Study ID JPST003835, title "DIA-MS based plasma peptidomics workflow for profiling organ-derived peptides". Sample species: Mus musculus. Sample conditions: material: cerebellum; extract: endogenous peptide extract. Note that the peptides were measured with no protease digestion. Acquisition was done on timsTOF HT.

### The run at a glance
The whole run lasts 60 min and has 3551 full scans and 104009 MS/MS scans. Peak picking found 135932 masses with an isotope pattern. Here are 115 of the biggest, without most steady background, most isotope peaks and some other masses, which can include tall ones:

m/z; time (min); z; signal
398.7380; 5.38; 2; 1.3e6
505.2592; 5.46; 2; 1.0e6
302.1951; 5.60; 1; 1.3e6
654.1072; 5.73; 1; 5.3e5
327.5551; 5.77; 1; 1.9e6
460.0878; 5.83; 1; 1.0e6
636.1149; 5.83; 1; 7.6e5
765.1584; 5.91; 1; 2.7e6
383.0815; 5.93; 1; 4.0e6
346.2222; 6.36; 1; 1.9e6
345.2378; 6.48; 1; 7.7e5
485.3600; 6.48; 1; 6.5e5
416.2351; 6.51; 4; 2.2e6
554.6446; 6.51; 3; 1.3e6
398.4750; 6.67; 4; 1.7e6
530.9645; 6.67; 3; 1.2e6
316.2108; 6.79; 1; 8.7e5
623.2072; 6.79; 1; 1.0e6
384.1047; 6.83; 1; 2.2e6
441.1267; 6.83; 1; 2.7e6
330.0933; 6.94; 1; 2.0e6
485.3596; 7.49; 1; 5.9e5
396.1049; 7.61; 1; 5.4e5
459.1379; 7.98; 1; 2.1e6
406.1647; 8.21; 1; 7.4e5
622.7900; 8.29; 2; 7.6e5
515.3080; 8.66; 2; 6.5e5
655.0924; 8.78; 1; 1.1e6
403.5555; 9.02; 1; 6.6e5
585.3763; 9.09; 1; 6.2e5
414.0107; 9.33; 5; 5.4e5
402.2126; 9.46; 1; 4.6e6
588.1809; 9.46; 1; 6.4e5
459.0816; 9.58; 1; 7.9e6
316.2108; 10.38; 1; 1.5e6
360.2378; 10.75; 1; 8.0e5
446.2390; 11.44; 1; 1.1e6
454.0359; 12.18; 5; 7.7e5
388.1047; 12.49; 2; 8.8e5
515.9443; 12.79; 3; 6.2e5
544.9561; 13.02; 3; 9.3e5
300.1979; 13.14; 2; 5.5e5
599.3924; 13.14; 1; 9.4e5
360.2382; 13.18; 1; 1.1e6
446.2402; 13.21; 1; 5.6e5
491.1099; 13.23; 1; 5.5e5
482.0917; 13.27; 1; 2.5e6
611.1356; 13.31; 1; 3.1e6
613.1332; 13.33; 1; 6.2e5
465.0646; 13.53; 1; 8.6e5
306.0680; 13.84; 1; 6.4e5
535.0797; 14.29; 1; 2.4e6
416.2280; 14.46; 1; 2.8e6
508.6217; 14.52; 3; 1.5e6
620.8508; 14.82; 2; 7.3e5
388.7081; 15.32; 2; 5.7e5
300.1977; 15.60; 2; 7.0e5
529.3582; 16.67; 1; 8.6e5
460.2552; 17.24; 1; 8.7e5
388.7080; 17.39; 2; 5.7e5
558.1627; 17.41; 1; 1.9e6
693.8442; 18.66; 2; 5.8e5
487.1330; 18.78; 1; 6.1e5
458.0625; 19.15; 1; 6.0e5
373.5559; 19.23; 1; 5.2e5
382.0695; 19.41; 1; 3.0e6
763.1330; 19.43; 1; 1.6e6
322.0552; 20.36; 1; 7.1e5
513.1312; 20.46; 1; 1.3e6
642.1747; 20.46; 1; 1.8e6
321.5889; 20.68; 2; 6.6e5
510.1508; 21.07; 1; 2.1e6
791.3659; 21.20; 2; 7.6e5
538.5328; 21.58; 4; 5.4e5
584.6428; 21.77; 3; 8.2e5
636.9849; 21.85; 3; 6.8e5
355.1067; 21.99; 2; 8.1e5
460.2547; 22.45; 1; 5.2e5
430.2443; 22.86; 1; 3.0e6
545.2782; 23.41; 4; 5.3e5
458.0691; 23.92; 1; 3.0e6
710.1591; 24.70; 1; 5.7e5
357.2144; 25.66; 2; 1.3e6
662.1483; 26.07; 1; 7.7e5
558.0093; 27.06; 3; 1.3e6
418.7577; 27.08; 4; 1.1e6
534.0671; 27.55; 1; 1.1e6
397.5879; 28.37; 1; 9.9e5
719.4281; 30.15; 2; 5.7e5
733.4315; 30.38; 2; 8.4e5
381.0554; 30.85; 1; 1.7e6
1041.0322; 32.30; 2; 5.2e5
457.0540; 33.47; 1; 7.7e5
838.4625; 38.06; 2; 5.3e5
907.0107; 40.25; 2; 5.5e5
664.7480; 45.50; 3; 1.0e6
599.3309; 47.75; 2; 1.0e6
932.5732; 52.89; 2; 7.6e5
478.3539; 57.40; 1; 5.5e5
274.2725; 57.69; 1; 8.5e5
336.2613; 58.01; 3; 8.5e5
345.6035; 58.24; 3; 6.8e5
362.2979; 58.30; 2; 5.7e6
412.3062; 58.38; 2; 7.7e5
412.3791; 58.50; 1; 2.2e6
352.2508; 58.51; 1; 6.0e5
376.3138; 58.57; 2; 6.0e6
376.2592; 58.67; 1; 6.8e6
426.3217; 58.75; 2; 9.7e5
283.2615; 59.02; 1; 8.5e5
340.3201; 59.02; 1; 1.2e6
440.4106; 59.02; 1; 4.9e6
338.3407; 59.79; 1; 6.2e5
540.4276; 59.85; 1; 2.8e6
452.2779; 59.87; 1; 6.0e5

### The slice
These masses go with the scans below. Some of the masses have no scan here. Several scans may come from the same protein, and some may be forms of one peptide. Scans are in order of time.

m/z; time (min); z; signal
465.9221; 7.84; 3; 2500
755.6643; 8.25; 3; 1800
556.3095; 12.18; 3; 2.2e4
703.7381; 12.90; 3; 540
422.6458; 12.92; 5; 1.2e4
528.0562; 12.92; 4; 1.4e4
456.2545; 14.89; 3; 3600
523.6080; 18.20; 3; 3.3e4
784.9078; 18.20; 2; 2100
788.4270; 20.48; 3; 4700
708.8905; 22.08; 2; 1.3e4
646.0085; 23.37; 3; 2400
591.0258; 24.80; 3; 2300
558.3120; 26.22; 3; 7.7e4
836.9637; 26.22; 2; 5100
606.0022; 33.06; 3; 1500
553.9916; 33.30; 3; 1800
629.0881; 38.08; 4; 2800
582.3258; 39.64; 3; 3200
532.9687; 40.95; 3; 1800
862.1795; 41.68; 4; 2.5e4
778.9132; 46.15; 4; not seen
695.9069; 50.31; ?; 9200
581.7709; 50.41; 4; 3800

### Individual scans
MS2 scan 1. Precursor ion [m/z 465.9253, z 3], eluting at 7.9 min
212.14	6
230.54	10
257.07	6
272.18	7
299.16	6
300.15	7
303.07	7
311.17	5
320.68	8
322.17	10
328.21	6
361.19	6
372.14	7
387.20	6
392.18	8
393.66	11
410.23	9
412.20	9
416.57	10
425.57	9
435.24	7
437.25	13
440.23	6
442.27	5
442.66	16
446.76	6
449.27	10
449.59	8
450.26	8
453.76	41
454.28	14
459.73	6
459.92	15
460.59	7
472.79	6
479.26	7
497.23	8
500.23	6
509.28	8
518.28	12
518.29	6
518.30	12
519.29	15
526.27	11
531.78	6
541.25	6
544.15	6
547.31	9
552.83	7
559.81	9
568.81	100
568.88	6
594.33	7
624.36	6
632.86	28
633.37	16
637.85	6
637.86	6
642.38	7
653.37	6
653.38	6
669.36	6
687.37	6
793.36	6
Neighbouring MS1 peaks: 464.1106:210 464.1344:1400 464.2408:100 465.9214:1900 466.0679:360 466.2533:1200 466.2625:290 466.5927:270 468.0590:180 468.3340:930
Peptide matches:
#1 MKTEPRGPGGPLR [99%]
Peak identities:
212.14	6	?
230.54	10	?
257.07	6	?
272.18	7	?
299.16	6	?
300.15	7	?
303.07	7	?
311.17	5	?
320.68	8	?
322.17	10	?
328.21	6	?
361.19	6	b3
372.14	7	?
387.20	6	?
392.18	8	?
393.66	11	?
410.23	9	?
412.20	9	?
416.57	10	?
425.57	9	?
435.24	7	?
437.25	13	?
440.23	6	b8-H2O++
442.27	5	y4
442.66	16	?
446.76	6	?
449.27	10	?
449.59	8	?
450.26	8	?
453.76	41	y9++
454.28	14	?
459.73	6	?
459.92	15	precursor-H2O+++
460.59	7	?
472.79	6	?
479.26	7	?
497.23	8	?
500.23	6	?
509.28	8	y10-H2O++
518.28	12	?
518.29	6	y10++
518.30	12	?
519.29	15	?
526.27	11	?
531.78	6	?
541.25	6	?
544.15	6	?
547.31	9	?
552.83	7	?
559.81	9	y11-H2O++
568.81	100	y11++
568.88	6	?
594.33	7	?
624.36	6	y12-NH3++
632.86	28	y12++
633.37	16	?
637.85	6	?
637.86	6	?
642.38	7	?
653.37	6	?
653.38	6	y7
669.36	6	?
687.37	6	?
793.36	6	?

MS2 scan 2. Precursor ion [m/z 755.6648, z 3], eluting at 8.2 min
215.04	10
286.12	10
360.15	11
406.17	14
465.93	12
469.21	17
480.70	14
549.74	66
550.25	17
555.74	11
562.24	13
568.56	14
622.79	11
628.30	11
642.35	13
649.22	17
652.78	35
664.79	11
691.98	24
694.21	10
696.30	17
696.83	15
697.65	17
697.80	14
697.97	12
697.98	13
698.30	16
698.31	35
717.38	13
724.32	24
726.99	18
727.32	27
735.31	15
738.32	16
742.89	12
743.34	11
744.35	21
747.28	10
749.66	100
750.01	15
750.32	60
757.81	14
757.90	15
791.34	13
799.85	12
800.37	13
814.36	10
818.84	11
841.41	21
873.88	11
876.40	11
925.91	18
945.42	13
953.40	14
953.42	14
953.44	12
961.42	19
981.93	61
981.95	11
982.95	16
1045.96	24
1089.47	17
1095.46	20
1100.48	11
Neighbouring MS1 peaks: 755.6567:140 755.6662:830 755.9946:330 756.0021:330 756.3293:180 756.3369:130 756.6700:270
Peptide matches:
#1 SSQGGYSRNTEHSMNYQYR [99%]
Peak identities:
215.04	10	?
286.12	10	?
360.15	11	b4
406.17	14	?
465.93	12	?
469.21	17	b9++
480.70	14	?
549.74	66	y8++
550.25	17	?
555.74	11	?
562.24	13	?
568.56	14	?
622.79	11	?
628.30	11	?
642.35	13	?
649.22	17	?
652.78	35	b12++
664.79	11	y10++
691.98	24	?
694.21	10	?
696.30	17	b13++
696.83	15	?
697.65	17	?
697.80	14	?
697.97	12	?
697.98	13	?
698.30	16	?
698.31	35	?
717.38	13	?
724.32	24	?
726.99	18	?
727.32	27	?
735.31	15	?
738.32	16	?
742.89	12	?
743.34	11	y5
744.35	21	?
747.28	10	?
749.66	100	precursor-H2O+++
750.01	15	?
750.32	60	?
757.81	14	?
757.90	15	?
791.34	13	y12-NH3++
799.85	12	y12++
800.37	13	?
814.36	10	?
818.84	11	b15++
841.41	21	?
873.88	11	?
876.40	11	?
925.91	18	?
945.42	13	?
953.40	14	?
953.42	14	y15++
953.44	12	?
961.42	19	y7
981.93	61	y16++
981.95	11	?
982.95	16	?
1045.96	24	y17++
1089.47	17	y18++
1095.46	20	?
1100.48	11	?

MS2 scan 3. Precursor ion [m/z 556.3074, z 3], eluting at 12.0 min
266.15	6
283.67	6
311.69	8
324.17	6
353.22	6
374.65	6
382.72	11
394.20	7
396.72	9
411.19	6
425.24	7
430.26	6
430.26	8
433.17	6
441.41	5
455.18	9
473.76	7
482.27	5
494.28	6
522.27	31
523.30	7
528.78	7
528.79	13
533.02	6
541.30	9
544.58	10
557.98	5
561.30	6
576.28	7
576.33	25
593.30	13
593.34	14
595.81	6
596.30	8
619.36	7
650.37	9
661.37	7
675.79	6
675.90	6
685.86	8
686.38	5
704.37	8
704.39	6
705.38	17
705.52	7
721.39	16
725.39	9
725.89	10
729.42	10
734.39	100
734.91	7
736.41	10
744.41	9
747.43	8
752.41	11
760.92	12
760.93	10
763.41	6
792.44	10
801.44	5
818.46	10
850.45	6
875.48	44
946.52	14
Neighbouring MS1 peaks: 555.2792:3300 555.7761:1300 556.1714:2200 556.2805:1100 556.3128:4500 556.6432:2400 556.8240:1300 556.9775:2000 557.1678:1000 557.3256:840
Peptide matches:
#1 AKPPAQQAGLEKTSLQ [99%]
Peak identities:
266.15	6	?
283.67	6	?
311.69	8	?
324.17	6	?
353.22	6	?
374.65	6	?
382.72	11	?
394.20	7	?
396.72	9	b8++
411.19	6	?
425.24	7	b9++
430.26	6	?
430.26	8	KTSL internal
433.17	6	?
441.41	5	?
455.18	9	?
473.76	7	y9++
482.27	5	?
494.28	6	?
522.27	31	PPAQQ internal
523.30	7	?
528.78	7	?
528.79	13	y10-H2O++
533.02	6	?
541.30	9	?
544.58	10	?
557.98	5	?
561.30	6	?
576.28	7	?
576.33	25	y5
593.30	13	y11-NH3++
593.34	14	b6
595.81	6	?
596.30	8	?
619.36	7	?
650.37	9	?
661.37	7	?
675.79	6	?
675.90	6	?
685.86	8	y13++
686.38	5	?
704.37	8	b7-NH3
704.39	6	b14++
705.38	17	y6
705.52	7	?
721.39	16	b7
725.39	9	y14-H2O++
725.89	10	y14-NH3++
729.42	10	?
734.39	100	y14++
734.91	7	?
736.41	10	?
744.41	9	?
747.43	8	?
752.41	11	b15-NH3++
760.92	12	?
760.93	10	b15++
763.41	6	?
792.44	10	b8
801.44	5	y7-NH3
818.46	10	y7
850.45	6	?
875.48	44	y8
946.52	14	y9

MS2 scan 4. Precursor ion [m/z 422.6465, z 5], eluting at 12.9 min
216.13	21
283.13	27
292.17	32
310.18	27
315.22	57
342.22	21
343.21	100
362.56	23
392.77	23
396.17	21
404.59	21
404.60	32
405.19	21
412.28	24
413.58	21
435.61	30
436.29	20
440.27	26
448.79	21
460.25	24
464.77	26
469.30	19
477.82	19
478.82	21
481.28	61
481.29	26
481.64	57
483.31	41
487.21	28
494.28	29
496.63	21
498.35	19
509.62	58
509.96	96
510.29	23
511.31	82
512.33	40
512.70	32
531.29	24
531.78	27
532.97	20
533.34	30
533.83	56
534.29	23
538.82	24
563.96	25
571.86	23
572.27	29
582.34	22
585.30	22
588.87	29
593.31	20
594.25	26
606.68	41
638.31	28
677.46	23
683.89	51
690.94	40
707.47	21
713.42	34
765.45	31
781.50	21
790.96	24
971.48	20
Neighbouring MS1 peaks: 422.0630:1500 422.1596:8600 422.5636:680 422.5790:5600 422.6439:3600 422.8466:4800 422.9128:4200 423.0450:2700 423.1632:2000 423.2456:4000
Peptide matches:
#1 RSVPAASGGDKEAVARRLLR [90%]
Peak identities:
216.13	21	?
283.13	27	?
292.17	32	?
310.18	27	?
315.22	57	?
342.22	21	?
343.21	100	b3
362.56	23	?
392.77	23	y6++
396.17	21	?
404.59	21	y10+++
404.60	32	?
405.19	21	?
412.28	24	?
413.58	21	?
435.61	30	?
436.29	20	?
440.27	26	b4
448.79	21	?
460.25	24	?
464.77	26	?
469.30	19	y8-NH3++
477.82	19	y8++
478.82	21	?
481.28	61	?
481.29	26	?
481.64	57	?
483.31	41	a5
487.21	28	?
494.28	29	b5-NH3
496.63	21	?
498.35	19	?
509.62	58	?
509.96	96	y14+++
510.29	23	?
511.31	82	b5
512.33	40	?
512.70	32	?
531.29	24	?
531.78	27	?
532.97	20	?
533.34	30	y9-H2O++
533.83	56	y9-NH3++
534.29	23	?
538.82	24	?
563.96	25	?
571.86	23	?
572.27	29	?
582.34	22	b6
585.30	22	?
588.87	29	?
593.31	20	?
594.25	26	?
606.68	41	?
638.31	28	?
677.46	23	?
683.89	51	y12-NH3++
690.94	40	?
707.47	21	?
713.42	34	?
765.45	31	?
781.50	21	?
790.96	24	y15-H2O++
971.48	20	?

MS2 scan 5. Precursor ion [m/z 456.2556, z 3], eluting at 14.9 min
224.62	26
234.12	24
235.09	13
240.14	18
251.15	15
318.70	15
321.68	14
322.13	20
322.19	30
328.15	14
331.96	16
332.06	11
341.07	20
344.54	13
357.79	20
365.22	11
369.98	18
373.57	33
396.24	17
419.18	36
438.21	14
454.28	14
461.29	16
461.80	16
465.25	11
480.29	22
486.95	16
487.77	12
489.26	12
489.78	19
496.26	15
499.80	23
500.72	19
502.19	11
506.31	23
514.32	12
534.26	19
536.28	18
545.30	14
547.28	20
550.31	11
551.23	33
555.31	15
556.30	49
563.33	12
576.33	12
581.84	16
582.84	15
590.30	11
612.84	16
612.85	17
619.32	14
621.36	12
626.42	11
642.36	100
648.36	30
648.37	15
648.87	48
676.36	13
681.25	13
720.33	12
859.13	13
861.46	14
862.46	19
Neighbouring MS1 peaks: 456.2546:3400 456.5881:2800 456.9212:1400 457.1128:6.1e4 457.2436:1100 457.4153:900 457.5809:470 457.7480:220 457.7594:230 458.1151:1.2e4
Peptide matches:
#1 AALHLWKKPSTD [99%]
Peak identities:
224.62	26	?
234.12	24	?
235.09	13	y2
240.14	18	?
251.15	15	?
318.70	15	?
321.68	14	?
322.13	20	y3
322.19	30	?
328.15	14	?
331.96	16	?
332.06	11	?
341.07	20	?
344.54	13	?
357.79	20	?
365.22	11	?
369.98	18	?
373.57	33	?
396.24	17	?
419.18	36	y4
438.21	14	?
454.28	14	?
461.29	16	?
461.80	16	?
465.25	11	?
480.29	22	?
486.95	16	?
487.77	12	y8++
489.26	12	?
489.78	19	?
496.26	15	?
499.80	23	?
500.72	19	?
502.19	11	?
506.31	23	b5
514.32	12	b9-H2O++
534.26	19	?
536.28	18	?
545.30	14	?
547.28	20	y5
550.31	11	?
551.23	33	?
555.31	15	?
556.30	49	y9++
563.33	12	?
576.33	12	?
581.84	16	?
582.84	15	?
590.30	11	?
612.84	16	y10++
612.85	17	?
619.32	14	?
621.36	12	?
626.42	11	?
642.36	100	?
648.36	30	y11++
648.37	15	?
648.87	48	?
676.36	13	?
681.25	13	?
720.33	12	?
859.13	13	?
861.46	14	y7
862.46	19	?

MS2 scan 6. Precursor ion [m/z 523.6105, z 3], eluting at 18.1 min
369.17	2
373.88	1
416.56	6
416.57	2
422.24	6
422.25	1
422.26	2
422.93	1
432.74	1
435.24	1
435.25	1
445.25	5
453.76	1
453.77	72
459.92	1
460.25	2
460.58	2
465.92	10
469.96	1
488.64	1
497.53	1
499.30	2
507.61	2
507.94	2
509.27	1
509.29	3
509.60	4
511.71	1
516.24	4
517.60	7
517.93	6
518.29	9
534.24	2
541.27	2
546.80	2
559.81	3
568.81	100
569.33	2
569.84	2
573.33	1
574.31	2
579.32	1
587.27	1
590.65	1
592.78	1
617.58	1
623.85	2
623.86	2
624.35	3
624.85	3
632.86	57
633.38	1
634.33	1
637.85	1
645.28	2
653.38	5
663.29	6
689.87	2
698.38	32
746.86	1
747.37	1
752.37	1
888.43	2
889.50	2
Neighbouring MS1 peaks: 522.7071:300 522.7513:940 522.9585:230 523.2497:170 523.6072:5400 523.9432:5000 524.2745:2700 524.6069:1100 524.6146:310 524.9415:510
Against scan 1, this peptide measures about 173.06 Da heavier. Shared peaks include that scan's y7, y9++, y10++, y11++ and y12++. Moved by the same mass: scan 1's b3 to 534.24 (b4 here).
Peptide matches:
#1 (ac)-MMKTEPRGPGGPLR [99%]
Peak identities:
369.17	2	?
373.88	1	?
416.56	6	?
416.57	2	?
422.24	6	y12+++
422.25	1	?
422.26	2	?
422.93	1	?
432.74	1	?
435.24	1	?
435.25	1	?
445.25	5	y9-NH3++
453.76	1	?
453.77	72	y9++
459.92	1	?
460.25	2	?
460.58	2	?
465.92	10	y13+++
469.96	1	?
488.64	1	?
497.53	1	?
499.30	2	y5
507.61	2	?
507.94	2	?
509.27	1	?
509.29	3	y10-H2O++
509.60	4	?
511.71	1	?
516.24	4	b4-H2O
517.60	7	precursor-H2O+++
517.93	6	precursor-NH3+++
518.29	9	y10++
534.24	2	b4
541.27	2	?
546.80	2	?
559.81	3	y11-H2O++
568.81	100	y11++
569.33	2	?
569.84	2	?
573.33	1	?
574.31	2	?
579.32	1	?
587.27	1	?
590.65	1	?
592.78	1	b11++
617.58	1	?
623.85	2	y12-H2O++
623.86	2	?
624.35	3	y12-NH3++
624.85	3	y12-NH3++ 13C
632.86	57	y12++
633.38	1	?
634.33	1	?
637.85	1	?
645.28	2	b5-H2O
653.38	5	y7
663.29	6	b5
689.87	2	y13-NH3++
698.38	32	y13++
746.86	1	?
747.37	1	?
752.37	1	?
888.43	2	?
889.50	2	y9-NH3

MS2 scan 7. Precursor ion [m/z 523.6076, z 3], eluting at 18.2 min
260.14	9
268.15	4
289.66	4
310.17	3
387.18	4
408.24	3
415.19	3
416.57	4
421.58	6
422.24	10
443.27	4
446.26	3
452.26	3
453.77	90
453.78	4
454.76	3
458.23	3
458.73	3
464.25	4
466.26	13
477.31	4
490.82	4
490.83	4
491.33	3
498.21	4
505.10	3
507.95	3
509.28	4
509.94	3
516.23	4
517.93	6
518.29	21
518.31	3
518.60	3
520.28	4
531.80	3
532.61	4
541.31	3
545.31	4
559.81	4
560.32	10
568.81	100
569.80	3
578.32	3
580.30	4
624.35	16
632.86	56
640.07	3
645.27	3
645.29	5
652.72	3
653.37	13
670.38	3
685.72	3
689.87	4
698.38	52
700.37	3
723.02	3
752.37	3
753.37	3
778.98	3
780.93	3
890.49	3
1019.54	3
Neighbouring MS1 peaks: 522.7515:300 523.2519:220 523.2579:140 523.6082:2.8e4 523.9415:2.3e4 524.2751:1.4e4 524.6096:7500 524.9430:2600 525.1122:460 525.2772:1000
Same precursor as scan 6 and at about the same time. Recurring here: that scan's y7, y9++, y10++, y11++, y12++, y12+++ and y13++.
Peptide matches:
#1 (ac)-MMKTEPRGPGGPLR [90%]
Peak identities:
260.14	9	?
268.15	4	?
289.66	4	?
310.17	3	?
387.18	4	?
408.24	3	PRGP internal
415.19	3	?
416.57	4	?
421.58	6	?
422.24	10	y12+++
443.27	4	?
446.26	3	?
452.26	3	?
453.77	90	y9++
453.78	4	?
454.76	3	?
458.23	3	?
458.73	3	b7++
464.25	4	?
466.26	13	?
477.31	4	?
490.82	4	?
490.83	4	?
491.33	3	?
498.21	4	?
505.10	3	?
507.95	3	?
509.28	4	y10-H2O++
509.94	3	?
516.23	4	b4-H2O
517.93	6	precursor-NH3+++
518.29	21	y10++
518.31	3	?
518.60	3	?
520.28	4	?
531.80	3	?
532.61	4	?
541.31	3	?
545.31	4	?
559.81	4	y11-H2O++
560.32	10	?
568.81	100	y11++
569.80	3	?
578.32	3	?
580.30	4	?
624.35	16	y12-NH3++
632.86	56	y12++
640.07	3	?
645.27	3	b5-H2O
645.29	5	?
652.72	3	?
653.37	13	y7
670.38	3	?
685.72	3	?
689.87	4	y13-NH3++
698.38	52	y13++
700.37	3	?
723.02	3	?
752.37	3	?
753.37	3	?
778.98	3	?
780.93	3	?
890.49	3	?
1019.54	3	?

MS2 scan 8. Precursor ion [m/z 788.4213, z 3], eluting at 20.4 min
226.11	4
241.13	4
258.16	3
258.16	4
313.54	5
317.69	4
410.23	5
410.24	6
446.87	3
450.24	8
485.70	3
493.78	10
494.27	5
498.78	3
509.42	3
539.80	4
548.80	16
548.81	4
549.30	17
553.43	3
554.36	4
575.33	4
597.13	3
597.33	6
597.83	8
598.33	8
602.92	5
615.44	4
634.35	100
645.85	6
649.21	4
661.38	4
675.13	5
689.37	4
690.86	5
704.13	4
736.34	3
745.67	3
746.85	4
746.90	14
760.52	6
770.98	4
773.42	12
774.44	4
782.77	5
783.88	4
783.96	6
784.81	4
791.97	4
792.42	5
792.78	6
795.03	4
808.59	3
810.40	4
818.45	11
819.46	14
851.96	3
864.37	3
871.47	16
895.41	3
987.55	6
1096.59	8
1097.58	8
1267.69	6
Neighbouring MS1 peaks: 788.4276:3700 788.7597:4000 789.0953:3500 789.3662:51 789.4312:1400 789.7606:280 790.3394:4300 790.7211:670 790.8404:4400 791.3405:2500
Peptide matches:
#1 TRPPGPPPAPQPPSPAPSPPPRPA [90%]
Peak identities:
226.11	4	?
241.13	4	b2-NH3
258.16	3	b2
258.16	4	?
313.54	5	?
317.69	4	y6++
410.23	5	?
410.24	6	?
446.87	3	?
450.24	8	PPSPA internal
485.70	3	?
493.78	10	y10++
494.27	5	?
498.78	3	?
509.42	3	?
539.80	4	b11-H2O++
548.80	16	b11++
548.81	4	?
549.30	17	b11++ 13C
553.43	3	?
554.36	4	?
575.33	4	?
597.13	3	?
597.33	6	b12++
597.83	8	b12++ 13C
598.33	8	b12++ 13C2
602.92	5	?
615.44	4	?
634.35	100	y13++
645.85	6	b13++
649.21	4	?
661.38	4	?
675.13	5	?
689.37	4	b14++
690.86	5	?
704.13	4	?
736.34	3	?
745.67	3	?
746.85	4	?
746.90	14	y15++
760.52	6	?
770.98	4	?
773.42	12	b16++
774.44	4	?
782.77	5	?
783.88	4	?
783.96	6	?
784.81	4	?
791.97	4	?
792.42	5	?
792.78	6	?
795.03	4	?
808.59	3	?
810.40	4	?
818.45	11	y8
819.46	14	?
851.96	3	?
864.37	3	?
871.47	16	b9
895.41	3	?
987.55	6	?
1096.59	8	b11
1097.58	8	?
1267.69	6	y13

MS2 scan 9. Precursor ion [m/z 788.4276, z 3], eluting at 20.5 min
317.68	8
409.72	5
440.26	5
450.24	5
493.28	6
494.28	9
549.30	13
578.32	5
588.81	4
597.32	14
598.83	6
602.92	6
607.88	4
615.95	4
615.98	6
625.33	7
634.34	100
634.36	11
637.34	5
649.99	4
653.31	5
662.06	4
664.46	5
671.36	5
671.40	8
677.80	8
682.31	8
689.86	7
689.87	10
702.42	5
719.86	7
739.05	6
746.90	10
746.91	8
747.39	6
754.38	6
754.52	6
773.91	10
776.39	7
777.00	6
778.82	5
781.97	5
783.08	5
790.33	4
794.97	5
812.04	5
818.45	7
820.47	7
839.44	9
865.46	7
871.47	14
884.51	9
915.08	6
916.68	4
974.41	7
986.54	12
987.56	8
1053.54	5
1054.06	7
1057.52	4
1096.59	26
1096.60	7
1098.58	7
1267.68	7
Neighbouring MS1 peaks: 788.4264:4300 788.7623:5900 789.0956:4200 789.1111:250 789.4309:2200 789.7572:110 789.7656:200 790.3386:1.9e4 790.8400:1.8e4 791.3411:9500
Same precursor as scan 8 and at about the same time. Shared peaks include that scan's b9, b11, b12++, y6++, y8, y13, y13++ and y15++.
Peptide matches:
#1 TRPPGPPPAPQPPSPAPSPPPRPA [90%]
Peak identities:
317.68	8	y6++
409.72	5	y8++
440.26	5	y4
450.24	5	?
493.28	6	?
494.28	9	?
549.30	13	?
578.32	5	?
588.81	4	b12-NH3++
597.32	14	b12++
598.83	6	?
602.92	6	?
607.88	4	?
615.95	4	?
615.98	6	?
625.33	7	y13-H2O++
634.34	100	y13++
634.36	11	y6
637.34	5	b13-NH3++
649.99	4	?
653.31	5	?
662.06	4	?
664.46	5	?
671.36	5	?
671.40	8	?
677.80	8	?
682.31	8	?
689.86	7	y14-NH3++
689.87	10	?
702.42	5	?
719.86	7	?
739.05	6	?
746.90	10	y15++
746.91	8	?
747.39	6	?
754.38	6	?
754.52	6	?
773.91	10	y16-NH3++
776.39	7	?
777.00	6	?
778.82	5	?
781.97	5	?
783.08	5	?
790.33	4	?
794.97	5	?
812.04	5	?
818.45	7	y8
820.47	7	?
839.44	9	?
865.46	7	b18++
871.47	14	b9
884.51	9	?
915.08	6	?
916.68	4	?
974.41	7	?
986.54	12	y10
987.56	8	?
1053.54	5	y22++
1054.06	7	?
1057.52	4	?
1096.59	26	b11
1096.60	7	?
1098.58	7	?
1267.68	7	y13

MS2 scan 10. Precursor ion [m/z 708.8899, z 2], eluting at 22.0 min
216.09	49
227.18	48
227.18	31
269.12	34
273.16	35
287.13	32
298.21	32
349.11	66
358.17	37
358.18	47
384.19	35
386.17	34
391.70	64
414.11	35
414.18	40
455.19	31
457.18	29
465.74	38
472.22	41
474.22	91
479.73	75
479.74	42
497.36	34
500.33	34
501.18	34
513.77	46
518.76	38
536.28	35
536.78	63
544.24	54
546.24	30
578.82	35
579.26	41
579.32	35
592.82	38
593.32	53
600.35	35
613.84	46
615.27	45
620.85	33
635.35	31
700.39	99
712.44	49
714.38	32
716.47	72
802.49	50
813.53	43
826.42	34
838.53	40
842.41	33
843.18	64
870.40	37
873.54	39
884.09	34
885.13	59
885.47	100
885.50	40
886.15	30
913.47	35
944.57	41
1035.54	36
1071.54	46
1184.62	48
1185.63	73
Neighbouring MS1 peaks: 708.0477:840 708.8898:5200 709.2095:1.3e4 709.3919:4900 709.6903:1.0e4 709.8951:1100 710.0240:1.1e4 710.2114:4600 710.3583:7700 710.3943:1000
Peptide matches:
#1 ASQADAASGKAILIT [99%]
Peak identities:
216.09	49	?
227.18	48	?
227.18	31	?
269.12	34	b3-H2O
273.16	35	?
287.13	32	b3
298.21	32	AIL internal
349.11	66	?
358.17	37	b4
358.18	47	?
384.19	35	?
386.17	34	?
391.70	64	?
414.11	35	?
414.18	40	?
455.19	31	b5-H2O
457.18	29	?
465.74	38	?
472.22	41	?
474.22	91	?
479.73	75	b11++
479.74	42	?
497.36	34	?
500.33	34	?
501.18	34	?
513.77	46	?
518.76	38	?
536.28	35	b12++
536.78	63	?
544.24	54	b6
546.24	30	?
578.82	35	?
579.26	41	?
579.32	35	?
592.82	38	b13++
593.32	53	b13++ 13C
600.35	35	?
613.84	46	?
615.27	45	b7
620.85	33	y13-H2O++
635.35	31	?
700.39	99	precursor-NH3++
712.44	49	?
714.38	32	?
716.47	72	?
802.49	50	y8
813.53	43	?
826.42	34	?
838.53	40	?
842.41	33	?
843.18	64	?
870.40	37	b10-NH3
873.54	39	y9
884.09	34	?
885.13	59	?
885.47	100	?
885.50	40	?
886.15	30	?
913.47	35	?
944.57	41	y10
1035.54	36	?
1071.54	46	b12
1184.62	48	b13
1185.63	73	?

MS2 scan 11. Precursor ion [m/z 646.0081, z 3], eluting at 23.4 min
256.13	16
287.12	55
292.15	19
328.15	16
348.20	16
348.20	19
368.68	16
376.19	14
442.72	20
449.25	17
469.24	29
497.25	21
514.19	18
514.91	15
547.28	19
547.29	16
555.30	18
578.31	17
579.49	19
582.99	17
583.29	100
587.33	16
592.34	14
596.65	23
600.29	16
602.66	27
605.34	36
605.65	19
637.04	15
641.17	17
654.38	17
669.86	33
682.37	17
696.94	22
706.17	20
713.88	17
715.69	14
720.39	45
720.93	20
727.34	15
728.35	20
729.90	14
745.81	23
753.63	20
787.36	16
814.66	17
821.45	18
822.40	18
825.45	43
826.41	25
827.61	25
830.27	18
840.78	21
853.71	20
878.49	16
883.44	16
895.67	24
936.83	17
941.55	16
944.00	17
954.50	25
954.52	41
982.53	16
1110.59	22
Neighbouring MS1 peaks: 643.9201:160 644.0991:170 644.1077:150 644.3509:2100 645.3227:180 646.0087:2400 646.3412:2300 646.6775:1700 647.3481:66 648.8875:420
Peptide matches:
#1 RGASPNVSNVKVETPLHM [99%]
Peak identities:
256.13	16	?
287.12	55	y2
292.15	19	b6++
328.15	16	ETP internal
348.20	16	?
348.20	19	PLH internal
368.68	16	?
376.19	14	b8-H2O++
442.72	20	?
449.25	17	TPLH internal
469.24	29	b5
497.25	21	y4
514.19	18	?
514.91	15	?
547.28	19	?
547.29	16	b11-NH3++
555.30	18	?
578.31	17	?
579.49	19	?
582.99	17	?
583.29	100	b6
587.33	16	?
592.34	14	?
596.65	23	?
600.29	16	?
602.66	27	?
605.34	36	b12++
605.65	19	?
637.04	15	?
641.17	17	?
654.38	17	?
669.86	33	b13++
682.37	17	b7
696.94	22	?
706.17	20	?
713.88	17	?
715.69	14	?
720.39	45	b14++
720.93	20	?
727.34	15	y6
728.35	20	?
729.90	14	?
745.81	23	?
753.63	20	?
787.36	16	?
814.66	17	?
821.45	18	?
822.40	18	?
825.45	43	b16++
826.41	25	y7
827.61	25	?
830.27	18	?
840.78	21	?
853.71	20	?
878.49	16	?
883.44	16	b9
895.67	24	?
936.83	17	?
941.55	16	?
944.00	17	?
954.50	25	y8
954.52	41	?
982.53	16	?
1110.59	22	b11

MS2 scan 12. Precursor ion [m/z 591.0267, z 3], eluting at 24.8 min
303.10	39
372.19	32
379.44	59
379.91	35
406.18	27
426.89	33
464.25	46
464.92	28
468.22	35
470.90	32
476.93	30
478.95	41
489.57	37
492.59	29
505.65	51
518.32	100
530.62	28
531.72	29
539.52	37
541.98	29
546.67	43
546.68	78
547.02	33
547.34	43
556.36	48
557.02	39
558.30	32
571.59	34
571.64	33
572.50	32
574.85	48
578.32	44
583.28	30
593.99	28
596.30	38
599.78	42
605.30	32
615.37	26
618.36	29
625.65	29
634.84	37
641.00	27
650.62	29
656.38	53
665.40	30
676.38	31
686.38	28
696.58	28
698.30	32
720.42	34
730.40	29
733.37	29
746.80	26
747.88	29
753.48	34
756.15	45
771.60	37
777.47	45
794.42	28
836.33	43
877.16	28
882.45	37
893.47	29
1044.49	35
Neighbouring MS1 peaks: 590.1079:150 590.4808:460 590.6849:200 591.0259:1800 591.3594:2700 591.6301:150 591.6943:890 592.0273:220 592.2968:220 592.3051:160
Peptide matches:
#1 LTRARSRLTTPATLTL [30%]
#2 RLNQLKPGLQYKLIS [10%]
Peak identities for the leading candidate:
303.10	39	?
372.19	32	?
379.44	59	?
379.91	35	?
406.18	27	?
426.89	33	?
464.25	46	?
464.92	28	?
468.22	35	?
470.90	32	?
476.93	30	?
478.95	41	?
489.57	37	?
492.59	29	?
505.65	51	?
518.32	100	y5
530.62	28	?
531.72	29	?
539.52	37	?
541.98	29	?
546.67	43	?
546.68	78	?
547.02	33	?
547.34	43	?
556.36	48	?
557.02	39	?
558.30	32	?
571.59	34	?
571.64	33	?
572.50	32	?
574.85	48	?
578.32	44	?
583.28	30	?
593.99	28	?
596.30	38	?
599.78	42	?
605.30	32	?
615.37	26	y6
618.36	29	b11-H2O++
625.65	29	?
634.84	37	?
641.00	27	?
650.62	29	?
656.38	53	y12-H2O++
665.40	30	y12++
676.38	31	?
686.38	28	?
696.58	28	?
698.30	32	?
720.42	34	?
730.40	29	?
733.37	29	?
746.80	26	?
747.88	29	?
753.48	34	?
756.15	45	?
771.60	37	?
777.47	45	?
794.42	28	?
836.33	43	?
877.16	28	?
882.45	37	?
893.47	29	?
1044.49	35	?

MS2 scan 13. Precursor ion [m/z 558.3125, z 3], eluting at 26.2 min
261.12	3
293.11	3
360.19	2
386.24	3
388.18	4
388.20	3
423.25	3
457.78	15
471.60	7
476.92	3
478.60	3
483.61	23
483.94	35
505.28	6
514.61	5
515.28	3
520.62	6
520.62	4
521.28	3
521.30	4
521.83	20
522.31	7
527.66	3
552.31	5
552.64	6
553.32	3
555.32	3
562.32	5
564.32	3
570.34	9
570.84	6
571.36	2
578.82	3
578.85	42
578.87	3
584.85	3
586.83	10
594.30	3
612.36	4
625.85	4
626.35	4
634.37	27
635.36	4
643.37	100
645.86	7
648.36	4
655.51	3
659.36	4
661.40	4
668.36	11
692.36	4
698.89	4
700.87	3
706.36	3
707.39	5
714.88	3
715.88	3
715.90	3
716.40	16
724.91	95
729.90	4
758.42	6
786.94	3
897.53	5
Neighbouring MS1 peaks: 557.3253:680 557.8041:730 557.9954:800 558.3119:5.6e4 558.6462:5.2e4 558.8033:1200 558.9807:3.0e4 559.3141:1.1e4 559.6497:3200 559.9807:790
Peptide matches:
#1 (pyro)-QLYENKPRRPYIL [99%]
Peak identities:
261.12	3	PY internal
293.11	3	YE internal
360.19	2	a3
386.24	3	?
388.18	4	b3
388.20	3	?
423.25	3	?
457.78	15	y7++
471.60	7	?
476.92	3	?
478.60	3	?
483.61	23	y11+++
483.94	35	y11+++ 13C
505.28	6	?
514.61	5	?
515.28	3	?
520.62	6	?
520.62	4	?
521.28	3	?
521.30	4	y12+++
521.83	20	y8++
522.31	7	?
527.66	3	?
552.31	5	precursor-H2O+++
552.64	6	precursor-NH3+++
553.32	3	?
555.32	3	?
562.32	5	?
564.32	3	?
570.34	9	y9-NH3++
570.84	6	?
571.36	2	?
578.82	3	?
578.85	42	y9++
578.87	3	?
584.85	3	?
586.83	10	?
594.30	3	?
612.36	4	?
625.85	4	?
626.35	4	?
634.37	27	y10-H2O++
635.36	4	?
643.37	100	y10++
645.86	7	?
648.36	4	?
655.51	3	?
659.36	4	?
661.40	4	y5
668.36	11	?
692.36	4	?
698.89	4	?
700.87	3	?
706.36	3	b11-NH3++
707.39	5	?
714.88	3	b11++
715.88	3	?
715.90	3	y11-H2O++
716.40	16	y11-NH3++
724.91	95	y11++
729.90	4	?
758.42	6	?
786.94	3	?
897.53	5	y7-NH3

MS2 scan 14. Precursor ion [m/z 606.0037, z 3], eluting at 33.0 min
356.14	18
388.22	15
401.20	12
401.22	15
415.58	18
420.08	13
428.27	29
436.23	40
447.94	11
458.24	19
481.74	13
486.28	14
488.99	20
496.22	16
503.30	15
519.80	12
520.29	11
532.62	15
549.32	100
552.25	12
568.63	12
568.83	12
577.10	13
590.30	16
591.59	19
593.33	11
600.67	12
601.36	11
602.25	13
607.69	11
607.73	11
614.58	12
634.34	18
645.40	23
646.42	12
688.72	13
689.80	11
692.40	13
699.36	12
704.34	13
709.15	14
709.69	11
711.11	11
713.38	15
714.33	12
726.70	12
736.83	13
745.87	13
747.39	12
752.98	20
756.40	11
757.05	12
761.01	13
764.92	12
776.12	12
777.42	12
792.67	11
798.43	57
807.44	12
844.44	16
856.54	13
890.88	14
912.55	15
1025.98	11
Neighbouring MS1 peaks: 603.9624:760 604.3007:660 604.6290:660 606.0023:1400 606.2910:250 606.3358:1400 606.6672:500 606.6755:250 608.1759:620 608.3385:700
Peptide matches:
#1 AHVQIPEEGPIGKVASLA [90%]
Peak identities:
356.14	18	PEE internal
388.22	15	?
401.20	12	?
401.22	15	?
415.58	18	?
420.08	13	?
428.27	29	y9++
436.23	40	b4
447.94	11	?
458.24	19	?
481.74	13	?
486.28	14	?
488.99	20	?
496.22	16	?
503.30	15	?
519.80	12	?
520.29	11	?
532.62	15	?
549.32	100	b5
552.25	12	?
568.63	12	?
568.83	12	?
577.10	13	?
590.30	16	?
591.59	19	?
593.33	11	?
600.67	12	?
601.36	11	?
602.25	13	?
607.69	11	?
607.73	11	?
614.58	12	?
634.34	18	y13++
645.40	23	y7
646.42	12	?
688.72	13	?
689.80	11	?
692.40	13	?
699.36	12	?
704.34	13	?
709.15	14	?
709.69	11	?
711.11	11	?
713.38	15	?
714.33	12	?
726.70	12	?
736.83	13	?
745.87	13	?
747.39	12	?
752.98	20	?
756.40	11	?
757.05	12	?
761.01	13	?
764.92	12	?
776.12	12	?
777.42	12	?
792.67	11	?
798.43	57	b16-H2O++
807.44	12	b16++
844.44	16	?
856.54	13	?
890.88	14	?
912.55	15	y10
1025.98	11	?

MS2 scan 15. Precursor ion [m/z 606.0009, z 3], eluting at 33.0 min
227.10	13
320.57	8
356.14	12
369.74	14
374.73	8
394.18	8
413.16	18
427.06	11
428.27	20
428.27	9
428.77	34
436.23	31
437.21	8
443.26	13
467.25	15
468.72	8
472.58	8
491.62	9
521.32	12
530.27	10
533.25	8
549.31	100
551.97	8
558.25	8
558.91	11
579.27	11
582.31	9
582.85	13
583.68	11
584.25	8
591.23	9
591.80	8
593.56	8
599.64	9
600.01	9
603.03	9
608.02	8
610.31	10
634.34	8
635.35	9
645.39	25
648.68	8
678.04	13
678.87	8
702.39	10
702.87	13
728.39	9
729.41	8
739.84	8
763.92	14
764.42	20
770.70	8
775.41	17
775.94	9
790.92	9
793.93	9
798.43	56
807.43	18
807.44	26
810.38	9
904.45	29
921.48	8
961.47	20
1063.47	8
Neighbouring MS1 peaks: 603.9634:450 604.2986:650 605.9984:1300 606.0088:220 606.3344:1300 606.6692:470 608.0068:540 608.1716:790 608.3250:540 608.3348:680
Same precursor as scan 14 and at about the same time. The peaks in common include scan 14's b4, b5, b16++, y7 and y9++.
Peptide matches:
#1 AHVQIPEEGPIGKVASLA [99%]
Peak identities:
227.10	13	PE internal
320.57	8	?
356.14	12	?
369.74	14	?
374.73	8	?
394.18	8	?
413.16	18	PEEG internal
427.06	11	?
428.27	20	y9++
428.27	9	?
428.77	34	?
436.23	31	b4
437.21	8	?
443.26	13	?
467.25	15	?
468.72	8	?
472.58	8	?
491.62	9	?
521.32	12	a5
530.27	10	?
533.25	8	?
549.31	100	b5
551.97	8	?
558.25	8	?
558.91	11	?
579.27	11	?
582.31	9	?
582.85	13	?
583.68	11	?
584.25	8	?
591.23	9	?
591.80	8	?
593.56	8	?
599.64	9	?
600.01	9	?
603.03	9	?
608.02	8	?
610.31	10	?
634.34	8	?
635.35	9	?
645.39	25	y7
648.68	8	?
678.04	13	?
678.87	8	b13++
702.39	10	?
702.87	13	?
728.39	9	b14++
729.41	8	?
739.84	8	?
763.92	14	b15++
764.42	20	b15++ 13C
770.70	8	?
775.41	17	b7
775.94	9	?
790.92	9	?
793.93	9	?
798.43	56	b16-H2O++
807.43	18	?
807.44	26	b16++
810.38	9	?
904.45	29	b8
921.48	8	?
961.47	20	b9
1063.47	8	?

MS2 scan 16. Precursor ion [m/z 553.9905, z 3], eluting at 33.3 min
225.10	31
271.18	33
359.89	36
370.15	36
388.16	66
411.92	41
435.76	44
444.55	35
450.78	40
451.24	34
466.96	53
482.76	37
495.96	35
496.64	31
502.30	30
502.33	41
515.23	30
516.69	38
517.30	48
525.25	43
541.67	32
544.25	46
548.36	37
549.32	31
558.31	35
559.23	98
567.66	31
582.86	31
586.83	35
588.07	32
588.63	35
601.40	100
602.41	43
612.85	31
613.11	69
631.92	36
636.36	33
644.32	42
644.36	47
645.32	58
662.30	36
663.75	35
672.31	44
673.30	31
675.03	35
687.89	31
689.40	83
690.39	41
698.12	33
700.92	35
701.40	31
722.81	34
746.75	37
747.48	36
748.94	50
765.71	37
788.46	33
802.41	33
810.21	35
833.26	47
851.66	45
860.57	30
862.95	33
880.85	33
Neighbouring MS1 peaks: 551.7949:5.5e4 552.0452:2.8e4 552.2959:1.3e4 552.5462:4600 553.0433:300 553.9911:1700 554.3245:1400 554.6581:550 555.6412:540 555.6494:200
Peptide matches:
#1 SHYGNIKLVKFLLQ [99%]
Peak identities:
225.10	31	b2
271.18	33	?
359.89	36	?
370.15	36	b3-H2O
388.16	66	b3
411.92	41	?
435.76	44	?
444.55	35	?
450.78	40	?
451.24	34	?
466.96	53	?
482.76	37	?
495.96	35	?
496.64	31	?
502.30	30	y4-H2O
502.33	41	?
515.23	30	?
516.69	38	?
517.30	48	?
525.25	43	?
541.67	32	?
544.25	46	?
548.36	37	?
549.32	31	?
558.31	35	?
559.23	98	b5
567.66	31	?
582.86	31	?
586.83	35	?
588.07	32	?
588.63	35	?
601.40	100	?
602.41	43	?
612.85	31	?
613.11	69	?
631.92	36	?
636.36	33	?
644.32	42	?
644.36	47	b11++
645.32	58	?
662.30	36	?
663.75	35	?
672.31	44	b6
673.30	31	?
675.03	35	?
687.89	31	?
689.40	83	?
690.39	41	?
698.12	33	?
700.92	35	?
701.40	31	?
722.81	34	?
746.75	37	?
747.48	36	y6
748.94	50	b13-NH3++
765.71	37	?
788.46	33	?
802.41	33	?
810.21	35	?
833.26	47	?
851.66	45	?
860.57	30	y7
862.95	33	?
880.85	33	?

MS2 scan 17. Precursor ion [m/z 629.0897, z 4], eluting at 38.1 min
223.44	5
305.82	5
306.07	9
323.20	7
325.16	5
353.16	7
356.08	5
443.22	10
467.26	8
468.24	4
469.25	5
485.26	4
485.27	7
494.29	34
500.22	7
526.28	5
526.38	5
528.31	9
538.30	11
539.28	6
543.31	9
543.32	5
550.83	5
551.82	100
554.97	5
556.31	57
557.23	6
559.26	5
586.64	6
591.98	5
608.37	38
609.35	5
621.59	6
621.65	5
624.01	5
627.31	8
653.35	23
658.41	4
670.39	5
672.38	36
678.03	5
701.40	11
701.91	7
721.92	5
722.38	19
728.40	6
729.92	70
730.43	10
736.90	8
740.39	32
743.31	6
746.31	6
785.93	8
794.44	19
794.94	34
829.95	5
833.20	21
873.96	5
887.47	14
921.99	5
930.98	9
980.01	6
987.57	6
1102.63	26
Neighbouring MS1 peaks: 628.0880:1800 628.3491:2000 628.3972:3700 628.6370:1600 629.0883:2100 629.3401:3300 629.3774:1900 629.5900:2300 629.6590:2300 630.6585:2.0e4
Peptide matches:
#1 QVLSGAPSWEGWIPSNYLRKKP [90%]
Peak identities:
223.44	5	?
305.82	5	?
306.07	9	?
323.20	7	b3-H2O
325.16	5	?
353.16	7	?
356.08	5	?
443.22	10	?
467.26	8	b5-H2O
468.24	4	b5-NH3
469.25	5	?
485.26	4	?
485.27	7	b5
494.29	34	y8-H2O++
500.22	7	PSWE internal
526.28	5	?
526.38	5	?
528.31	9	?
538.30	11	b6-H2O
539.28	6	b6-NH3
543.31	9	y9-NH3++
543.32	5	?
550.83	5	?
551.82	100	y9++
554.97	5	?
556.31	57	b6
557.23	6	PSWEG internal
559.26	5	?
586.64	6	?
591.98	5	y14+++
608.37	38	y10++
609.35	5	?
621.59	6	?
621.65	5	?
624.01	5	?
627.31	8	?
653.35	23	b7
658.41	4	?
670.39	5	?
672.38	36	?
678.03	5	?
701.40	11	y11++
701.91	7	?
721.92	5	?
722.38	19	b8-H2O
728.40	6	?
729.92	70	y12++
730.43	10	?
736.90	8	?
740.39	32	b8
743.31	6	PSWEGW internal
746.31	6	?
785.93	8	y13-NH3++
794.44	19	y13++
794.94	34	y13++ 13C
829.95	5	?
833.20	21	?
873.96	5	?
887.47	14	y14++
921.99	5	y15-H2O++
930.98	9	y15++
980.01	6	?
987.57	6	y8-H2O
1102.63	26	y9

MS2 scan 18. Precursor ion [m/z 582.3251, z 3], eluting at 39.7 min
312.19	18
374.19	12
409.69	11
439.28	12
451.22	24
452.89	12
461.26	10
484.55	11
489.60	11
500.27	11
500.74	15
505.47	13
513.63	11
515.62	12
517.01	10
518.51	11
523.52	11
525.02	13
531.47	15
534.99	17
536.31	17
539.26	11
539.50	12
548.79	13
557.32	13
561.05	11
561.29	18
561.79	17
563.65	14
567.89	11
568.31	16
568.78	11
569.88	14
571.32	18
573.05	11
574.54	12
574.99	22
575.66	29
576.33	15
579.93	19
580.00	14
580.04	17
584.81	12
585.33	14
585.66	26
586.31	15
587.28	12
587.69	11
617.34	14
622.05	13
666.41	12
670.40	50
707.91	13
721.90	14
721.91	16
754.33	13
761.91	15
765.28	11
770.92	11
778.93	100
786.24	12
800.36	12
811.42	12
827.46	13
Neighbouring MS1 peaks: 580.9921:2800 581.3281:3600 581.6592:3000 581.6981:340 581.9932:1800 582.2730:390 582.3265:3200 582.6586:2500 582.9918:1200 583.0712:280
Peptide matches:
#1 KIIEWFTAKDPINLG [90%]
Peak identities:
312.19	18	?
374.19	12	?
409.69	11	?
439.28	12	?
451.22	24	?
452.89	12	?
461.26	10	?
484.55	11	?
489.60	11	?
500.27	11	?
500.74	15	?
505.47	13	?
513.63	11	?
515.62	12	?
517.01	10	?
518.51	11	?
523.52	11	?
525.02	13	?
531.47	15	?
534.99	17	?
536.31	17	?
539.26	11	?
539.50	12	?
548.79	13	?
557.32	13	?
561.05	11	?
561.29	18	?
561.79	17	?
563.65	14	?
567.89	11	?
568.31	16	?
568.78	11	?
569.88	14	?
571.32	18	?
573.05	11	?
574.54	12	?
574.99	22	?
575.66	29	?
576.33	15	precursor-H2O+++
579.93	19	?
580.00	14	?
580.04	17	?
584.81	12	?
585.33	14	?
585.66	26	?
586.31	15	?
587.28	12	?
587.69	11	?
617.34	14	?
622.05	13	?
666.41	12	?
670.40	50	b5
707.91	13	?
721.90	14	b12++
721.91	16	?
754.33	13	?
761.91	15	?
765.28	11	?
770.92	11	?
778.93	100	b13++
786.24	12	?
800.36	12	?
811.42	12	?
827.46	13	y8

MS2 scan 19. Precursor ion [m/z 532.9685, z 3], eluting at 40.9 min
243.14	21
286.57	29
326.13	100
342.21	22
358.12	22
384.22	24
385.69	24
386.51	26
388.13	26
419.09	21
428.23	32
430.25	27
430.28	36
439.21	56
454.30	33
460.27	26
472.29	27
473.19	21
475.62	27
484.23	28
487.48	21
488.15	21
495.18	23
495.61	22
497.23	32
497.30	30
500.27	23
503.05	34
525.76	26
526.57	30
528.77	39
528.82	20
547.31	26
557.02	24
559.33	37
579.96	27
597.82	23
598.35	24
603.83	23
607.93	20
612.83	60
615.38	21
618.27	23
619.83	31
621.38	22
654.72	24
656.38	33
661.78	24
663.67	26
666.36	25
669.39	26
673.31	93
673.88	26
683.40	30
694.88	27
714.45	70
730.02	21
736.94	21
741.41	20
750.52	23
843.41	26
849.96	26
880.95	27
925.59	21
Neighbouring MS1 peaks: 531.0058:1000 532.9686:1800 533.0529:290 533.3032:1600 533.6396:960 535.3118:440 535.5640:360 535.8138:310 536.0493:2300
Peptide matches:
#1 SFMGHLPIVKNLLQ [90%]
Peak identities:
243.14	21	?
286.57	29	?
326.13	100	?
342.21	22	?
358.12	22	?
384.22	24	?
385.69	24	b7++
386.51	26	?
388.13	26	?
419.09	21	?
428.23	32	?
430.25	27	?
430.28	36	?
439.21	56	?
454.30	33	?
460.27	26	?
472.29	27	?
473.19	21	?
475.62	27	?
484.23	28	?
487.48	21	?
488.15	21	?
495.18	23	?
495.61	22	?
497.23	32	?
497.30	30	?
500.27	23	?
503.05	34	?
525.76	26	?
526.57	30	?
528.77	39	?
528.82	20	?
547.31	26	?
557.02	24	?
559.33	37	?
579.96	27	?
597.82	23	?
598.35	24	y5-NH3
603.83	23	b11-H2O++
607.93	20	?
612.83	60	b11++
615.38	21	y5
618.27	23	?
619.83	31	?
621.38	22	?
654.72	24	?
656.38	33	?
661.78	24	?
663.67	26	?
666.36	25	?
669.39	26	b12++
673.31	93	b6
673.88	26	?
683.40	30	?
694.88	27	?
714.45	70	y6
730.02	21	?
736.94	21	?
741.41	20	?
750.52	23	?
843.41	26	?
849.96	26	?
880.95	27	?
925.59	21	?

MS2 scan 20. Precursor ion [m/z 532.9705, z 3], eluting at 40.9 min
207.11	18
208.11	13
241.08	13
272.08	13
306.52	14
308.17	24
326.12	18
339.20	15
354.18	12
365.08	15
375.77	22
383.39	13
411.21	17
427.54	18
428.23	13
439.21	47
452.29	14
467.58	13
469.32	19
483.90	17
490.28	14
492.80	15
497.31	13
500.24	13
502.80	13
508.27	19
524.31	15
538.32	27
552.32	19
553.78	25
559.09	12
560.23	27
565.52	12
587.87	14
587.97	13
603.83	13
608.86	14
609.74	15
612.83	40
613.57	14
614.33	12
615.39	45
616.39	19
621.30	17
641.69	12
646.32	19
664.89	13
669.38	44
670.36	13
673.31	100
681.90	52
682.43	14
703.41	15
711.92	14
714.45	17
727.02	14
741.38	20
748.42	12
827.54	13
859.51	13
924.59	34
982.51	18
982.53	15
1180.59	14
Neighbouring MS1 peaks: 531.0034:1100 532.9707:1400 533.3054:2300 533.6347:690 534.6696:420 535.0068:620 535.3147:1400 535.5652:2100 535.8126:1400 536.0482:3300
Same precursor as scan 19 and at about the same time. Recurring here: that scan's b6, b11++, b12++, y5 and y6.
Peptide matches:
#1 SFMGHLPIVKNLLQ [99%]
Peak identities:
207.11	18	a2
208.11	13	?
241.08	13	?
272.08	13	?
306.52	14	?
308.17	24	?
326.12	18	?
339.20	15	?
354.18	12	?
365.08	15	?
375.77	22	?
383.39	13	?
411.21	17	?
427.54	18	?
428.23	13	?
439.21	47	MGHL internal
452.29	14	?
467.58	13	?
469.32	19	KNLL internal
483.90	17	?
490.28	14	?
492.80	15	?
497.31	13	?
500.24	13	?
502.80	13	?
508.27	19	?
524.31	15	?
538.32	27	?
552.32	19	?
553.78	25	?
559.09	12	?
560.23	27	b5
565.52	12	?
587.87	14	y10++
587.97	13	?
603.83	13	b11-H2O++
608.86	14	?
609.74	15	?
612.83	40	b11++
613.57	14	?
614.33	12	?
615.39	45	y5
616.39	19	y11++
621.30	17	?
641.69	12	?
646.32	19	?
664.89	13	?
669.38	44	b12++
670.36	13	?
673.31	100	b6
681.90	52	y12++
682.43	14	?
703.41	15	?
711.92	14	?
714.45	17	y6
727.02	14	?
741.38	20	?
748.42	12	?
827.54	13	y7
859.51	13	?
924.59	34	y8
982.51	18	b9
982.53	15	?
1180.59	14	?

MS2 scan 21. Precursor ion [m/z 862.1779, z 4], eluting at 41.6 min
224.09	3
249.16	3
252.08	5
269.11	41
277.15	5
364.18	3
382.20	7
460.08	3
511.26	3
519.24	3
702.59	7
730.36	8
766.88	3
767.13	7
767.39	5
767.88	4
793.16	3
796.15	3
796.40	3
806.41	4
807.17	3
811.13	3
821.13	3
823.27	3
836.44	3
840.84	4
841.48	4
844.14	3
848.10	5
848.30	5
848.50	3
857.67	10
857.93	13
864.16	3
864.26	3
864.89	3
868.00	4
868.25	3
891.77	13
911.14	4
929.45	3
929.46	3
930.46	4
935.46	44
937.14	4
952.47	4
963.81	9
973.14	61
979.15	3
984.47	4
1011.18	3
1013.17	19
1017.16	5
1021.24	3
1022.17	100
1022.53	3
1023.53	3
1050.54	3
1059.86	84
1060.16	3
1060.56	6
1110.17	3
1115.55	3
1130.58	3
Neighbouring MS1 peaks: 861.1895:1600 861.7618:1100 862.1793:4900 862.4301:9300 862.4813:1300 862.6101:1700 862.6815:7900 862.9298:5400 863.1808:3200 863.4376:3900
Peptide matches: none found

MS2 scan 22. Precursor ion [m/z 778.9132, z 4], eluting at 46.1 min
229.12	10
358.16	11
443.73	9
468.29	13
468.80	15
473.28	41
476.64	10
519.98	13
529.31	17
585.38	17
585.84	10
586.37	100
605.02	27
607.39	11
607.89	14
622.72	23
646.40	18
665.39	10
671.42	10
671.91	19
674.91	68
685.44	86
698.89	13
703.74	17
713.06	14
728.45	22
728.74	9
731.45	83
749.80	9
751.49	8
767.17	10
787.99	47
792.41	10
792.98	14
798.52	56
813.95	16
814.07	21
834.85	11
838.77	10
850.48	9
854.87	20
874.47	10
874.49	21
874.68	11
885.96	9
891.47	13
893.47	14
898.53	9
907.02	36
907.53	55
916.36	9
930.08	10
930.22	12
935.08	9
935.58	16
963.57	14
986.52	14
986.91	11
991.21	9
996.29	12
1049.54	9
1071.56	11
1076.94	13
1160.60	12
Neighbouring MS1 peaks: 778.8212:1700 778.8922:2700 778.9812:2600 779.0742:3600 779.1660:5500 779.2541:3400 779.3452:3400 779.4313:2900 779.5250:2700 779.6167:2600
Peptide matches: not identified

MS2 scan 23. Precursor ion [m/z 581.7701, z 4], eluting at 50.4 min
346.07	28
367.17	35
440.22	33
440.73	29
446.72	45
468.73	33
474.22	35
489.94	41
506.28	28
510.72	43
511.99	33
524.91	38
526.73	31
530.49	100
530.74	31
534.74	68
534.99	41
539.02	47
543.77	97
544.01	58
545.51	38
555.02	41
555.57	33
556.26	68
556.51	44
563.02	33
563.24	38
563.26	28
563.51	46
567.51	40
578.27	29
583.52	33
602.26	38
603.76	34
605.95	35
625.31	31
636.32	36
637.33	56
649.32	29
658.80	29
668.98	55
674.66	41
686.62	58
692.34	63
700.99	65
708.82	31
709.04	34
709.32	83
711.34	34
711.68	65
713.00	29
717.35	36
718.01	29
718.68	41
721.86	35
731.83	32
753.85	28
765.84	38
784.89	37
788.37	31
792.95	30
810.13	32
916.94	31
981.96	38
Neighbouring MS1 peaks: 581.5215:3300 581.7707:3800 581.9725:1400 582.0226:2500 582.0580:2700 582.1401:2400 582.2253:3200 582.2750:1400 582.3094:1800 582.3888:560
Peptide matches: none found

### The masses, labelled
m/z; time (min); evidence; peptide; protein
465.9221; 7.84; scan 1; MKTEPRGPGGPLR; Ppp1r9b
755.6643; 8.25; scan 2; SSQGGYSRNTEHSMNYQYR; Ilf3
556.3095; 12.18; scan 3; AKPPAQQAGLEKTSLQ; Pclo
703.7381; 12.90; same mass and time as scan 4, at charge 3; RSVPAASGGDKEAVARRLLR; Ppp1r9b
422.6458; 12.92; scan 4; RSVPAASGGDKEAVARRLLR; Ppp1r9b
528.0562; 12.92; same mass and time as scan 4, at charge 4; RSVPAASGGDKEAVARRLLR; Ppp1r9b
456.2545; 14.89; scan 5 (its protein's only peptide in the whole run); AALHLWKKPSTD; Ttc39b (rests on one peptide)
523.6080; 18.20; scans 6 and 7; (ac)-MMKTEPRGPGGPLR; Ppp1r9b
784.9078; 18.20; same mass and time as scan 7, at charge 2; (ac)-MMKTEPRGPGGPLR; Ppp1r9b
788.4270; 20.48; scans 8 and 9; TRPPGPPPAPQPPSPAPSPPPRPA; Akt1s1
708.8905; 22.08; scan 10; ASQADAASGKAILIT; Bdh1
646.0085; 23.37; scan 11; RGASPNVSNVKVETPLHM; Ank1
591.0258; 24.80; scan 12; LTRARSRLTTPATLTL (only a guess); -
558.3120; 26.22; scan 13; (pyro)-QLYENKPRRPYIL; Nts
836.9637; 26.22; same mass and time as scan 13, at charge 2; (pyro)-QLYENKPRRPYIL; Nts
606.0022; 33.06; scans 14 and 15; AHVQIPEEGPIGKVASLA; Pclo
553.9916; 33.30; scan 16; SHYGNIKLVKFLLQ; Ank1
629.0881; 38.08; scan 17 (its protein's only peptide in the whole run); QVLSGAPSWEGWIPSNYLRKKP; Sh3pxd2b (rests on one peptide)
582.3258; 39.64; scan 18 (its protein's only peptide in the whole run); KIIEWFTAKDPINLG; Enpp5 (rests on one peptide)
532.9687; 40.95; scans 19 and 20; SFMGHLPIVKNLLQ; Ank1
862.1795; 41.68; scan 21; unknown; -
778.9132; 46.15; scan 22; unknown; -
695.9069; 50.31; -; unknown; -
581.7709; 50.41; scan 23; unknown; -

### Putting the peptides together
- Scans 1, 4, 6 and 7: 3 peptides of Neurabin-2 (Ppp1r9b, Q6R891). These scans cover residues 1-14 and 153-172 of its 817 residues.
- Scans 3, 14 and 15: 2 peptides of Protein piccolo (Pclo, Q9QYX7). These scans cover residues 307-322 and 1204-1221 of its 5068 residues.
- Scans 11, 16, 19 and 20: 3 peptides of Ankyrin-1 (Ank1, Q02357). These scans cover residues 408-439 and 705-718 of its 1862 residues.